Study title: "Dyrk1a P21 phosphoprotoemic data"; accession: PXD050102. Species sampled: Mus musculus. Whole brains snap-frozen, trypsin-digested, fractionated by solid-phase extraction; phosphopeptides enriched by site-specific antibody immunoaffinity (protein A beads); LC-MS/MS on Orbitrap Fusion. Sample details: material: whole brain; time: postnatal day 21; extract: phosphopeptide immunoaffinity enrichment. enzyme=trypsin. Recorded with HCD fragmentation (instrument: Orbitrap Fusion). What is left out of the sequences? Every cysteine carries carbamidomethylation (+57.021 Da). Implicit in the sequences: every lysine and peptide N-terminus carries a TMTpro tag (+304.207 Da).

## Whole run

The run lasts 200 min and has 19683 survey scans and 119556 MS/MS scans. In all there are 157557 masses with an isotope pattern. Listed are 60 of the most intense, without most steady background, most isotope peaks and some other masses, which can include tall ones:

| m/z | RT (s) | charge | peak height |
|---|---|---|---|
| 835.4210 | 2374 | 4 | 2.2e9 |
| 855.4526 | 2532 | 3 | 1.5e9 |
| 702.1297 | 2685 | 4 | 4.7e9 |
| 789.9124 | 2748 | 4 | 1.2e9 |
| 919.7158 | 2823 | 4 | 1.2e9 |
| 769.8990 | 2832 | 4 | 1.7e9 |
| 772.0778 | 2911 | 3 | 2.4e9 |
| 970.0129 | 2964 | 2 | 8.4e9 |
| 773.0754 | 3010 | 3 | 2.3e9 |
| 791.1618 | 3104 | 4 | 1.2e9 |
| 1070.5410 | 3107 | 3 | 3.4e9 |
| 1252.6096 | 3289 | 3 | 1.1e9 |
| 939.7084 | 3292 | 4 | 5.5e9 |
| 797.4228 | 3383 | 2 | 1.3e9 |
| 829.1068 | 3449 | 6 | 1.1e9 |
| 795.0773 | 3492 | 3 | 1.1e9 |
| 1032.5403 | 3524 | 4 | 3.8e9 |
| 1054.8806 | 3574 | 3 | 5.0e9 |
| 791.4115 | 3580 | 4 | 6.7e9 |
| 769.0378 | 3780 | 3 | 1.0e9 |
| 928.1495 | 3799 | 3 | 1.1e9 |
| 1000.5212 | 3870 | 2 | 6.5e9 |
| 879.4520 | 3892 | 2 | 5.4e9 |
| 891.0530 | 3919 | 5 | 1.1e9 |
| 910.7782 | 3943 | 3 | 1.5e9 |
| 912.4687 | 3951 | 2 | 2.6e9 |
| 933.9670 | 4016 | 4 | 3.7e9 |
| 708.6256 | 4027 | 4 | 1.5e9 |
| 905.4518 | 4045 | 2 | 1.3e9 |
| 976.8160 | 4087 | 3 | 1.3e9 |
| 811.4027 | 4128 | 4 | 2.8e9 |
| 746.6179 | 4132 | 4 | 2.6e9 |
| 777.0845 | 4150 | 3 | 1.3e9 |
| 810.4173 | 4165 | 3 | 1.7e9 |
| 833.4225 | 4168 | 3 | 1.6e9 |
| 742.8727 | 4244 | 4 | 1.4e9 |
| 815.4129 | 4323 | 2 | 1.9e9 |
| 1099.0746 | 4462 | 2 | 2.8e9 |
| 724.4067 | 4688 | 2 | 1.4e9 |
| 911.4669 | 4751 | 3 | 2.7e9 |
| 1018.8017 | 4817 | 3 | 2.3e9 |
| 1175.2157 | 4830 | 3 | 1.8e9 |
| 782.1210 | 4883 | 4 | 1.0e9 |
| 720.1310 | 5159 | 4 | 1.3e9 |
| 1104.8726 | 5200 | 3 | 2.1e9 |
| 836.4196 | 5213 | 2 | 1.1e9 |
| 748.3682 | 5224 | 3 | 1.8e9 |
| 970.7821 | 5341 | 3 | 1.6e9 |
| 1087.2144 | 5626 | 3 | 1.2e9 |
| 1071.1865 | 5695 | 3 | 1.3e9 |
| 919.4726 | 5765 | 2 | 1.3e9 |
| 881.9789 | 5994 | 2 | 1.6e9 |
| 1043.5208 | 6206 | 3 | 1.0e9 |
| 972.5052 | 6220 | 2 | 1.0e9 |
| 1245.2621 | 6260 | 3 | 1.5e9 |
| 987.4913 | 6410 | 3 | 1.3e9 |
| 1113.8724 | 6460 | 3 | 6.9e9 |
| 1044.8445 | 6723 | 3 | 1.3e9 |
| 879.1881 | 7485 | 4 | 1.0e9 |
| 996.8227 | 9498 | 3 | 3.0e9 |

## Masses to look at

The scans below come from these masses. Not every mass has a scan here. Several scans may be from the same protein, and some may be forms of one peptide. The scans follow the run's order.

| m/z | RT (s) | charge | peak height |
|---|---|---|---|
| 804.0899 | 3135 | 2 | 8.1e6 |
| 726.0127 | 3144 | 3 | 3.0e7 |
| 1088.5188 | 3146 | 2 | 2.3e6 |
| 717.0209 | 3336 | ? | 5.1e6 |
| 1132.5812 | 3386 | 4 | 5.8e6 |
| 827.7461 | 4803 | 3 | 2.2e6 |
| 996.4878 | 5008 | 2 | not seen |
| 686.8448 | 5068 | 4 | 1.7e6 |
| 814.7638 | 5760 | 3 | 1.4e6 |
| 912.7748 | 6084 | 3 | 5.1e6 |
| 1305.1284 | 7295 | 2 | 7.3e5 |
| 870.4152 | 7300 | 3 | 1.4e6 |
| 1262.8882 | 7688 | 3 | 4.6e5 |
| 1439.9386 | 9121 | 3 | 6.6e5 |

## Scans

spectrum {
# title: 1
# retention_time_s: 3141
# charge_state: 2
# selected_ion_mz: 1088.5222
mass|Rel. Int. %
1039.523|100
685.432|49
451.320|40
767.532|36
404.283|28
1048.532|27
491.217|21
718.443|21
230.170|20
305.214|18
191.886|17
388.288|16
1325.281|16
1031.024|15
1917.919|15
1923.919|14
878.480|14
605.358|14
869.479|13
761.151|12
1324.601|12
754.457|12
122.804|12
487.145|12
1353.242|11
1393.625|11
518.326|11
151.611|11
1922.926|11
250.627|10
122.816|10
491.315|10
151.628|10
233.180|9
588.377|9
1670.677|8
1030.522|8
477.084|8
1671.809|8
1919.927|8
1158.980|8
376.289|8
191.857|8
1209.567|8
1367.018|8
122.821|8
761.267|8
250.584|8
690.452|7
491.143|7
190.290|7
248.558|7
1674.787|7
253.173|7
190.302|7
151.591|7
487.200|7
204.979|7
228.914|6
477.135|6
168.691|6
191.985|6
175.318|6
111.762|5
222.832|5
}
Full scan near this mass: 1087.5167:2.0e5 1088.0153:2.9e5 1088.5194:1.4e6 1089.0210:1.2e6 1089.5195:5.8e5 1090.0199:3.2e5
Match: VNSLCTDDDS(ph)PHK, confident, 99%
Protein: Glutamate receptor ionotropic, delta-2 (Grid2, Q61625)
What each peak is:
mz,ion
1039.523,parent-H3PO4²⁺
685.432,y3
451.320,y1
404.283,b1
718.443,b4
305.214,intact tag
878.480,b5
605.358,b3
869.479,y5-H3PO4
1324.601,b9
754.457,y4-H3PO4
1393.625,b10-H3PO4
518.326,b2
588.377,y2
376.289,a1
1209.567,b8
690.452,a4

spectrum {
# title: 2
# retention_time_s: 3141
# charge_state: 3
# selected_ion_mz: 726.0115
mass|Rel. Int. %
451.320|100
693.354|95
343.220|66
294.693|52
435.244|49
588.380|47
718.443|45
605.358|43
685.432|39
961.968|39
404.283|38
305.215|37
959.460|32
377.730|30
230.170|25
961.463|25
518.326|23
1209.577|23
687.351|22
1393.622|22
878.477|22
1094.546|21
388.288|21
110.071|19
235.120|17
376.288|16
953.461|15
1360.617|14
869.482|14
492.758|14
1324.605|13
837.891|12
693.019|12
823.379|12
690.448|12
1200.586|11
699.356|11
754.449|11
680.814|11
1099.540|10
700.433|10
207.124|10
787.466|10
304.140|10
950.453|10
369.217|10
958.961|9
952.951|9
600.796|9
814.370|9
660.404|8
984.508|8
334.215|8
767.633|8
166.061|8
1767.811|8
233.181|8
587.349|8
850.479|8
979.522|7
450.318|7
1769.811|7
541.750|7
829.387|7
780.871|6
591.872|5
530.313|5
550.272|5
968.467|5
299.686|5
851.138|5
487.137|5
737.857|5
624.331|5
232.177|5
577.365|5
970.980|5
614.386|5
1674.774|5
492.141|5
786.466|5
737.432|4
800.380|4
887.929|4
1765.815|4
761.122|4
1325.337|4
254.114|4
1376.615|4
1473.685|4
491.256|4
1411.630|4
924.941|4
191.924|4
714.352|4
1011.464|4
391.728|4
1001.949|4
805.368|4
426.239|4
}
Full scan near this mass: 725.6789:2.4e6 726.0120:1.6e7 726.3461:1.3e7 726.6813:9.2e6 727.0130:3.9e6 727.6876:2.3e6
The same neutral mass as scan 1, in a different charge state and at about the same time. Shared peaks include that scan's b3, b4, b5, b8, b9, y1, y2 and y3.
Match: VNSLCTDDDS(ph)PHK, confident, 99%
Protein: Glutamate receptor ionotropic, delta-2 (Grid2, Q61625)
What each peak is:
mz,ion
451.320,y1
693.354,parent-H3PO4³⁺
343.220,y3²⁺
294.693,y2²⁺
435.244,y5-H3PO4²⁺
588.380,y2
718.443,b4
605.358,b3
685.432,y3
404.283,b1
305.215,intact tag
377.730,y4-H3PO4²⁺
518.326,b2
1209.577,b8
1393.622,b10-H3PO4
878.477,b5
1094.546,b7
110.071,imm. H
235.120,int. PH
376.288,a1
1360.617,y9-H3PO4
869.482,y5-H3PO4
492.758,y6-H3PO4²⁺
1324.605,b9
837.891,y12-H3PO4²⁺
690.448,a4
1200.586,y8-H3PO4
754.449,y4-H3PO4
680.814,y9-H3PO4²⁺
1099.540,y7-H3PO4
700.433,b4-H2O
207.124,int. PH-CO
600.796,y8-H3PO4²⁺
814.370,b12-H3PO4²⁺
984.508,y6-H3PO4
587.349,b3-H2O
850.479,a5
979.522,b6
541.750,y6²⁺
780.871,y11-H3PO4²⁺
550.272,y7-H3PO4²⁺
577.365,a3
1674.774,y12-H3PO4
492.141,int. CTDD
1473.685,y10-H3PO4

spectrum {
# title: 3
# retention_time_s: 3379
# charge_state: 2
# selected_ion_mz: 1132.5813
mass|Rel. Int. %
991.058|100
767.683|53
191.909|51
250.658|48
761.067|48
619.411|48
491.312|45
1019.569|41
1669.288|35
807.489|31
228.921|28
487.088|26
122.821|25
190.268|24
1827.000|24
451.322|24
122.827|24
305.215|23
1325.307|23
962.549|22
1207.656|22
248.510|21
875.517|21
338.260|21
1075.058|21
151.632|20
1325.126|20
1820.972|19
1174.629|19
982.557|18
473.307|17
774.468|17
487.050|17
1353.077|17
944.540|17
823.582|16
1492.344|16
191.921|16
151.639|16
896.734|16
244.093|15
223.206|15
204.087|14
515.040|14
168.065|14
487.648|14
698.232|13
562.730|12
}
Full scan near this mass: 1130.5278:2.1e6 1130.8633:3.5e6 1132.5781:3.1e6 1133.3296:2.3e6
Match: no confident match

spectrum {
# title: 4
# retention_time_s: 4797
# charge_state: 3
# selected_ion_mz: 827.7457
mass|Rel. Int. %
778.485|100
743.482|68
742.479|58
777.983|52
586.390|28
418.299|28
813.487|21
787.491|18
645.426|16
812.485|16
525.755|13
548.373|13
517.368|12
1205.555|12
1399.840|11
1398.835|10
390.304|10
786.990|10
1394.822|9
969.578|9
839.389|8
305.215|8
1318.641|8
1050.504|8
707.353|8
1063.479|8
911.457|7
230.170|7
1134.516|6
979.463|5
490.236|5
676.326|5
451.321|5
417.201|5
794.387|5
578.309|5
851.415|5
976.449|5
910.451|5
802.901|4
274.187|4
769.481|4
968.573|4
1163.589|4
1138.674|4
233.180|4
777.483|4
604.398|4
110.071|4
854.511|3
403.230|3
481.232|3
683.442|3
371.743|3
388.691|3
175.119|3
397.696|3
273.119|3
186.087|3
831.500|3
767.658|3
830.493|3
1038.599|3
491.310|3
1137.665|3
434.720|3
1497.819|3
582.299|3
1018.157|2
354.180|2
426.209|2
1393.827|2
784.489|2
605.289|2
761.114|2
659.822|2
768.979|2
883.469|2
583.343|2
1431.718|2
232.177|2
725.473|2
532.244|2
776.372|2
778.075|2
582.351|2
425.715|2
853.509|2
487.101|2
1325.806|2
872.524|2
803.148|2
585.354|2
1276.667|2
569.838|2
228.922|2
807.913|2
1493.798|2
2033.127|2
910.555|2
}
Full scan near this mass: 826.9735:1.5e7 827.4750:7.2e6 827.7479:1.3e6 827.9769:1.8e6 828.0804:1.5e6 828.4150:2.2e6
Match: SADESGQALLAASHYASDEVR, confident, 99%
Protein: Spectrin alpha chain, non-erythrocytic 1 (Sptan1, P16546)
What each peak is:
mz,ion
1205.555,y11
839.389,y7
305.215,intact tag
1318.641,y12
1050.504,b8
707.353,b4
1063.479,y9
1134.516,y10
979.463,b7
676.326,y6
794.387,b5
578.309,b3
851.415,b6
976.449,y8
274.187,y2
1163.589,b9
110.071,imm. H
403.230,y3
175.119,y1
605.289,y5
659.822,y12²⁺
1431.718,y13
532.244,y9²⁺
776.372,b5-H2O
1276.667,b10

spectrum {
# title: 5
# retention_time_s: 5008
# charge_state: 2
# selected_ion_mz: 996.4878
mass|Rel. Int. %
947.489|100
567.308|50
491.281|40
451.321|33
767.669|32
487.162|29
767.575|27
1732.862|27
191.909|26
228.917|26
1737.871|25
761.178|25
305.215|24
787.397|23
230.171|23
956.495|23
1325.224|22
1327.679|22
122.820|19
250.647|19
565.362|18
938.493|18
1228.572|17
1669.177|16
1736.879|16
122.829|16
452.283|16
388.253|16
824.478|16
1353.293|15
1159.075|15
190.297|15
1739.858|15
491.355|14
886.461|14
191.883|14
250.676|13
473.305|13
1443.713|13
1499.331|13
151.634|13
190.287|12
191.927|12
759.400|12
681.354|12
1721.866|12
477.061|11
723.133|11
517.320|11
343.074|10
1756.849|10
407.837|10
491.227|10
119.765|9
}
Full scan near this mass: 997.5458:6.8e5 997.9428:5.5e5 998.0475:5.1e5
Match: FDGYVS(ph)DSATNK, fairly confident, 95%
Protein: Long-chain fatty acid transport protein 1 (Slc27a1, Q60714)
What each peak is:
mz,ion
947.489,parent-H3PO4²⁺
567.308,b2
451.321,y1
305.215,intact tag
787.397,b4
1327.679,y10-H3PO4
565.362,y2
1228.572,b9-H3PO4
452.283,b1
824.478,y5
886.461,b5
759.400,a4

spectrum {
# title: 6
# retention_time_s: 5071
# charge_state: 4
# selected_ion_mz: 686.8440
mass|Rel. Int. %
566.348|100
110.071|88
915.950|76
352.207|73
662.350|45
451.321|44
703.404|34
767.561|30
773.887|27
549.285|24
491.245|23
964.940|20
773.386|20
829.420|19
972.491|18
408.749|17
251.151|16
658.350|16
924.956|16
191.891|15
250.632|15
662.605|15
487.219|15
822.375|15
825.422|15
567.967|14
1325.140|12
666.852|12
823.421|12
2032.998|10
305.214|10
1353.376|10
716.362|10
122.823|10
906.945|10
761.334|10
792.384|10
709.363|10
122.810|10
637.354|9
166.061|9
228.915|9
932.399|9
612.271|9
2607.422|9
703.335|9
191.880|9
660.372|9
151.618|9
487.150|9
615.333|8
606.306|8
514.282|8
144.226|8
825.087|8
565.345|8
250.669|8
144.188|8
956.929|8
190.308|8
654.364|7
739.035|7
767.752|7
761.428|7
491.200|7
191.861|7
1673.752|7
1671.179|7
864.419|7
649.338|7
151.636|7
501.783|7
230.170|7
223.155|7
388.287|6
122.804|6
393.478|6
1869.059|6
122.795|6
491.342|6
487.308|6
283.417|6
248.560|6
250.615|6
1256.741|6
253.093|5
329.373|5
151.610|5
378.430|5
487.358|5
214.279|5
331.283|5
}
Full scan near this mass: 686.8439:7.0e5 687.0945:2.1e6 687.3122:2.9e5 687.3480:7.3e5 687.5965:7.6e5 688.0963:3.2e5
Match: EDGWIRVS(ph)SDNVADLHDK, fairly confident, 95%
Protein: Proteasome subunit beta type-5 (Psmb5, O55234)
What each peak is:
mz,ion
566.348,y2
110.071,imm. H
915.950,b14-H3PO4²⁺
352.207,y3²⁺
662.350,parent-H3PO4⁴⁺
451.321,y1
703.404,y3
773.887,b11-H3PO4²⁺+i
549.285,b2
964.940,b14²⁺
773.386,b11-H3PO4²⁺
972.491,b15-H3PO4²⁺
408.749,y4²⁺
251.151,int. LH
662.605,parent-H3PO4⁴⁺+i
822.375,b11²⁺
305.214,intact tag
716.362,b10-H3PO4²⁺
792.384,b4
709.363,y10²⁺
615.333,b8-H3PO4²⁺
606.306,b3
501.783,y6²⁺
223.155,int. LH-CO
253.093,int. HD

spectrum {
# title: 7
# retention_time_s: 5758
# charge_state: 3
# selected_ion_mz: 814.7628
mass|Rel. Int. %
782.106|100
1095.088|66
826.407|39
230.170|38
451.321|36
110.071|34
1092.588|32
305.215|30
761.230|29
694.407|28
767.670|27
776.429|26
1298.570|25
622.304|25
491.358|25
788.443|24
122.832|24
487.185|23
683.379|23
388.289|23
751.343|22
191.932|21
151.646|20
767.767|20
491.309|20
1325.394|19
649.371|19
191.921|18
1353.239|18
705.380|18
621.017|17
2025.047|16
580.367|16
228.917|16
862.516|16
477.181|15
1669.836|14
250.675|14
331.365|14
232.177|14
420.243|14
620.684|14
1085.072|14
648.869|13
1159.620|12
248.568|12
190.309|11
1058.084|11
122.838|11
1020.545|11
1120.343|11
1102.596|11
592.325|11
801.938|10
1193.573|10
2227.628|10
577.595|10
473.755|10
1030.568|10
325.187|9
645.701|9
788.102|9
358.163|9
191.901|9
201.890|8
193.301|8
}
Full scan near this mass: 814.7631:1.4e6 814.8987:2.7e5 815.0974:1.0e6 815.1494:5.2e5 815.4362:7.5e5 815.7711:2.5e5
Match: DSDELKS(ph)WVNEK, confident, 98%
Protein: Spectrin alpha chain, non-erythrocytic 1 (Sptan1, P16546)
What each peak is:
mz,ion
782.106,parent-H3PO4³⁺
451.321,y1
305.215,intact tag
694.407,y3
776.429,b8-H3PO4²⁺
622.304,b3
683.379,b7-H3PO4²⁺
751.343,b4
649.371,b6²⁺+i
580.367,y2
420.243,b1
648.869,b6²⁺
358.163,int. DEL

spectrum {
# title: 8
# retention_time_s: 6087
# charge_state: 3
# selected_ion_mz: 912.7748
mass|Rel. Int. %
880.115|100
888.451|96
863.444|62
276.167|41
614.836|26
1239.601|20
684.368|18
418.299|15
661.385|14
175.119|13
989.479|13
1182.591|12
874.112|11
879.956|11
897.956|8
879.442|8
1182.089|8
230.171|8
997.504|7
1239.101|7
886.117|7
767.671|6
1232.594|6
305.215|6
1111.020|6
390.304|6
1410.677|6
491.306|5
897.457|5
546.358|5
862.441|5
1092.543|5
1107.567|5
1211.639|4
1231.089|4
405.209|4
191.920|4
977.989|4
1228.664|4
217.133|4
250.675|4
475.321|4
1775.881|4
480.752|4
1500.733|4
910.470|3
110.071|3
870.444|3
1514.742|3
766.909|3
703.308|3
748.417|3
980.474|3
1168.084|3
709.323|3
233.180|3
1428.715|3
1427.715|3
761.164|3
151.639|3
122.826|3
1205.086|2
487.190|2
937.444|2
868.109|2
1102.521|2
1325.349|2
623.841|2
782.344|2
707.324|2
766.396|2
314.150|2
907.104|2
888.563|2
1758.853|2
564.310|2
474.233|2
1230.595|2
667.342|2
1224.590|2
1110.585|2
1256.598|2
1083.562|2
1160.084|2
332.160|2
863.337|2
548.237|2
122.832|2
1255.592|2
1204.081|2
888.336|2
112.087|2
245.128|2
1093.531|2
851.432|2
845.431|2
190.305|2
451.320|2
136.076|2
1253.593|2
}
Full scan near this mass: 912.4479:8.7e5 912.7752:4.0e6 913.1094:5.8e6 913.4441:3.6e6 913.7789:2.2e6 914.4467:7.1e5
Match: LGADSDPFSTDTLSSRPLS(ph)ETR, confident, 99%
Protein: Ankyrin repeat and IBR domain-containing protein 1 (Ankib1, Q6ZPS6)
What each peak is:
mz,ion
880.115,parent-H3PO4³⁺
888.451,y16-H3PO4²⁺
863.444,b6
276.167,y2
614.836,y11-H3PO4²⁺
684.368,y6-H3PO4
418.299,b1
661.385,b4
175.119,y1
989.479,y18-H3PO4²⁺
1182.591,b20-H3PO4²⁺+i
1182.089,b20-H3PO4²⁺
305.215,intact tag
1111.020,y21-H3PO4²⁺
390.304,a1
1410.677,b11
546.358,b3
1107.567,b8
1231.089,b20²⁺
405.209,y3
977.989,b16²⁺
1228.664,y11-H3PO4
217.133,int. PF-CO
475.321,b2
1775.881,y16-H3PO4
748.417,b5
937.444,y16²⁺
782.344,y6
766.396,y14-H3PO4²⁺
314.150,int. PFS-H2O
907.104,parent-NH3³⁺
564.310,y10-H3PO4²⁺
474.233,y4-H3PO4
332.160,int. PFS
548.237,int. PFSTD
112.087,imm. R-NH3
245.128,int. PF
845.431,b6-H2O

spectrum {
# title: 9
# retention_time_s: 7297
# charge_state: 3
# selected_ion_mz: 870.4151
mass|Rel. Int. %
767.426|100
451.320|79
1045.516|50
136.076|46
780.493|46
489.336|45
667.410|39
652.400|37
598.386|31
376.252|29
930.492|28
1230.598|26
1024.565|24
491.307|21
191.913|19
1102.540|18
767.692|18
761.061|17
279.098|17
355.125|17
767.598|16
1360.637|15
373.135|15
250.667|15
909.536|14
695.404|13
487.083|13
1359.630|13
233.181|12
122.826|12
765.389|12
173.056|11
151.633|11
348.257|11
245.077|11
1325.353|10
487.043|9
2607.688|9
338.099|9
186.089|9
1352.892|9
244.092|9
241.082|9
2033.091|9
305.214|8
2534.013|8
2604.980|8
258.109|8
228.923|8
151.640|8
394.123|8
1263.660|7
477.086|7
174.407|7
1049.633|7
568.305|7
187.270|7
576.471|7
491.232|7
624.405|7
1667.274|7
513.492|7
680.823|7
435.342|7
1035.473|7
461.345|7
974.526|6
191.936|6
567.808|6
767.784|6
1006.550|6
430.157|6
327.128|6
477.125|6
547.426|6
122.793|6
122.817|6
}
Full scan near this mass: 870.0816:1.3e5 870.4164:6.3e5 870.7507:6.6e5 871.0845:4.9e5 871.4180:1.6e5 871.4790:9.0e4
Match: ALYDYDGQEQDELS(ph)FK, confident, 99%
Protein: Protein kinase C and casein kinase substrate in neurons protein 1 (Pacsin1, Q61644)
What each peak is:
mz,ion
767.426,b4
451.320,y1
1045.516,b6
136.076,imm. Y
780.493,y4-H3PO4
489.336,b2
667.410,y3-H3PO4
652.400,b3
598.386,y2
376.252,b1
930.492,b5
1230.598,b8
1024.565,y6-H3PO4
1102.540,b7
279.098,int. YD
355.125,int. EQD-H2O
1360.637,b9+i
373.135,int. EQD
909.536,y5-H3PO4
1359.630,b9
765.389,y3
173.056,int. DG
348.257,a1
245.077,int. DE
186.089,int. GQ
244.092,int. QD
305.214,intact tag
258.109,int. QE
394.123,int. DYD
624.405,a3
461.345,a2
430.157,int. DGQE

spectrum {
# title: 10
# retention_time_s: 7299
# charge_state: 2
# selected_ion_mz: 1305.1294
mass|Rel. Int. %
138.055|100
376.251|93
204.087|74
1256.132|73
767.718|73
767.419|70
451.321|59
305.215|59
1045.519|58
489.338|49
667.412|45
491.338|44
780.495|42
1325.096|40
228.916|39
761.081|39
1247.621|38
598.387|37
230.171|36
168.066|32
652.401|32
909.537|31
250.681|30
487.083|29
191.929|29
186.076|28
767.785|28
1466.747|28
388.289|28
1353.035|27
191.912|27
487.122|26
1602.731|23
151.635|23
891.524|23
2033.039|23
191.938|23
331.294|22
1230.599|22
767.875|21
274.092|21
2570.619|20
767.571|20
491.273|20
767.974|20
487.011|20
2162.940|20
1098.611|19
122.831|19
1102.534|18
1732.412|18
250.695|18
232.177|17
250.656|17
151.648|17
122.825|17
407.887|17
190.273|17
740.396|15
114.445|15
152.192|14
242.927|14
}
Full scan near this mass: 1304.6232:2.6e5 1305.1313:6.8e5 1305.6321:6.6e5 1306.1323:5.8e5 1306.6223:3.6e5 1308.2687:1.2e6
Same neutral mass as scan 9, in a different charge state and at about the same time. Recurring here: that scan's b2, b3, b4, b6, b7, b8, y1 and y2.
Match: ALYDYDGQEQDELS(ph)FK, confident, 99%
Protein: Protein kinase C and casein kinase substrate in neurons protein 1 (Pacsin1, Q61644)
What each peak is:
mz,ion
376.251,b1
1256.132,parent-H3PO4²⁺
767.419,b4
451.321,y1
305.215,intact tag
1045.519,b6
489.338,b2
667.412,y3-H3PO4
780.495,y4-H3PO4
598.387,y2
652.401,b3
909.537,y5-H3PO4
1466.747,y10-H3PO4
1602.731,b11
1230.599,b8
1102.534,b7

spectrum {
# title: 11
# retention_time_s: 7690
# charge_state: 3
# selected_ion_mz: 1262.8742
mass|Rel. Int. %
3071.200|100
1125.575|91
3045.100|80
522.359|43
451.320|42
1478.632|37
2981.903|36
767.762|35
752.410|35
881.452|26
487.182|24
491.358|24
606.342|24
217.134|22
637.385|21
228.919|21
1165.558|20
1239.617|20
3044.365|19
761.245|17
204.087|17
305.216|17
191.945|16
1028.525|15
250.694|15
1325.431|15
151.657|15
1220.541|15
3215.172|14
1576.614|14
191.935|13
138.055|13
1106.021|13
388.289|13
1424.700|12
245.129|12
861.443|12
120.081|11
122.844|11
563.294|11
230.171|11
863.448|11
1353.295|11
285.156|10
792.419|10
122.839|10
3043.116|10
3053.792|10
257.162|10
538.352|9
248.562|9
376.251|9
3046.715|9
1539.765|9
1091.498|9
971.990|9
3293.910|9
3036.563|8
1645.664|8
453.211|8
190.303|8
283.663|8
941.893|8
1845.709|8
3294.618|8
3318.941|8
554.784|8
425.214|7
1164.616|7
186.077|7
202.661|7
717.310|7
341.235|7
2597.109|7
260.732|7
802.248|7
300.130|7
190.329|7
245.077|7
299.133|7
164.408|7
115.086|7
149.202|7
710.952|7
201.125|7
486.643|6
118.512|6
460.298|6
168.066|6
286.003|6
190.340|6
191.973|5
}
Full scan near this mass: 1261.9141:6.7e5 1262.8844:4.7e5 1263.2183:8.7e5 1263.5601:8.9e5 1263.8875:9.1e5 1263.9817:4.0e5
Match: ATEWS(ph)DDESGNPFGGNEANGGANPFEDDAK, confident, 99%
Protein: Protein kinase C and casein kinase substrate in neurons protein 1 (Pacsin1, Q61644)
What each peak is:
mz,ion
1125.575,y7
522.359,y2
451.320,y1
1478.632,b11-H3PO4
752.410,y4
881.452,y5
606.342,b3
637.385,y3
1239.617,y8
305.216,intact tag
1028.525,y6
1220.541,b8-H3PO4
1576.614,b11
1106.021,y19²⁺
1424.700,y11
861.443,b5-H3PO4
120.081,imm. F
563.294,y7²⁺
863.448,y5-H2O
792.419,b4
376.251,b1
1091.498,b7-H3PO4
554.784,y7-NH3²⁺
300.130,int. ANGG

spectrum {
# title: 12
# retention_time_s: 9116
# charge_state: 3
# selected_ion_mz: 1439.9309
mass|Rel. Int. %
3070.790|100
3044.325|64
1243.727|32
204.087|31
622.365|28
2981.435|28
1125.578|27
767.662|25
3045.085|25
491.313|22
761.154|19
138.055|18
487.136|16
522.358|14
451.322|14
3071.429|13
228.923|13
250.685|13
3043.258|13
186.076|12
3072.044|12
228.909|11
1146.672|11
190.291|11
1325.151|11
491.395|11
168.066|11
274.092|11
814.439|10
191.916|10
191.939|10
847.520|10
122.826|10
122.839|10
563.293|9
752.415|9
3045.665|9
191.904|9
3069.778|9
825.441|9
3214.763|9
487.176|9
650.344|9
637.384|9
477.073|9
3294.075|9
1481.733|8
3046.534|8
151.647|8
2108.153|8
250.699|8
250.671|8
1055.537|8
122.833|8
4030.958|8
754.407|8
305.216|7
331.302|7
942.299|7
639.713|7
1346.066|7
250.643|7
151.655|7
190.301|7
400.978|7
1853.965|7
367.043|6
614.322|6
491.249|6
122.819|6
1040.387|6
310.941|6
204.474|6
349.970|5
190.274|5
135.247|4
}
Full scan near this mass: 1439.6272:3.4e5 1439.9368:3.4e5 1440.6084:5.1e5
Match: GQTYATEWS(ph)DDES(ph)GNPFGGNEAN(deam)GGANPFEDDAK via the M+1 peak, doubtful, 30%; else GQTYATEWS(ph)DDES(ph)GNPFGGNEANGGANPFEDDAK via the M+2 peak, doubtful, 10%; else GQTYATEWS(ph)DDES(ph)GNPFGGNEANGGAN(deam)PFEDDAK via the M+1 peak, doubtful, 10%; else GQTYATEWS(ph)DDES(ph)GNPFGGN(deam)EANGGANPFEDDAK via the M+1 peak, doubtful, 5%
Protein: Protein kinase C and casein kinase substrate in neurons protein 1 (Pacsin1, Q61644), if the peptide is right
What each peak is (best match):
mz,ion
1125.578,y7
522.358,y2
451.322,y1
563.293,y7²⁺
752.415,y4
825.441,b5
637.384,y3
1055.537,b7
754.407,b4
305.216,intact tag

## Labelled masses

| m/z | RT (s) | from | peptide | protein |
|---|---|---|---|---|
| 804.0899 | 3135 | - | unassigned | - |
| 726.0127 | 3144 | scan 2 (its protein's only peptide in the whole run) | VNSLCTDDDS(ph)PHK | Grid2 (rests on one peptide) |
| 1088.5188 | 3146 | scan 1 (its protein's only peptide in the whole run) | VNSLCTDDDS(ph)PHK | Grid2 (rests on one peptide) |
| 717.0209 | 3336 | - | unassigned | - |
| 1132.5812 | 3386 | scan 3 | unassigned | - |
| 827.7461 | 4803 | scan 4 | SADESGQALLAASHYASDEVR | Sptan1 |
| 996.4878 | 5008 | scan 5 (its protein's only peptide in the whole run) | FDGYVS(ph)DSATNK | Slc27a1 (rests on one peptide) |
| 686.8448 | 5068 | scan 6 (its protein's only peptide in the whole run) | EDGWIRVS(ph)SDNVADLHDK | Psmb5 (rests on one peptide) |
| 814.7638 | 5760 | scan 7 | DSDELKS(ph)WVNEK | Sptan1 |
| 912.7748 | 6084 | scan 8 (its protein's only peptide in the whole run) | LGADSDPFSTDTLSSRPLS(ph)ETR | Ankib1 (rests on one peptide) |
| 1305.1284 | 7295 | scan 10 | ALYDYDGQEQDELS(ph)FK | Pacsin1 |
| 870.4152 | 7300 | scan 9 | ALYDYDGQEQDELS(ph)FK | Pacsin1 |
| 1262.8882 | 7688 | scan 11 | ATEWS(ph)DDESGNPFGGNEANGGANPFEDDAK | Pacsin1 |
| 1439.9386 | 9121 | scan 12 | GQTYATEWS(ph)DDES(ph)GNPFGGNEAN(deam)GGANPFEDDAK via the M+1 peak (only a guess) | Pacsin1, if the peptide is right |

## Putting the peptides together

- Scans 4 and 7: 2 peptides of Spectrin alpha chain, non-erythrocytic 1 (Sptan1, P16546). These scans cover residues 419-439 and 581-592 of its 2472 residues.
- Scans 9, 10 and 11: 2 peptides of Protein kinase C and casein kinase substrate in neurons protein 1 (Pacsin1, Q61644). These scans cover residues 354-383 and 389-404 of its 441 residues. Scan 12 may belong here too.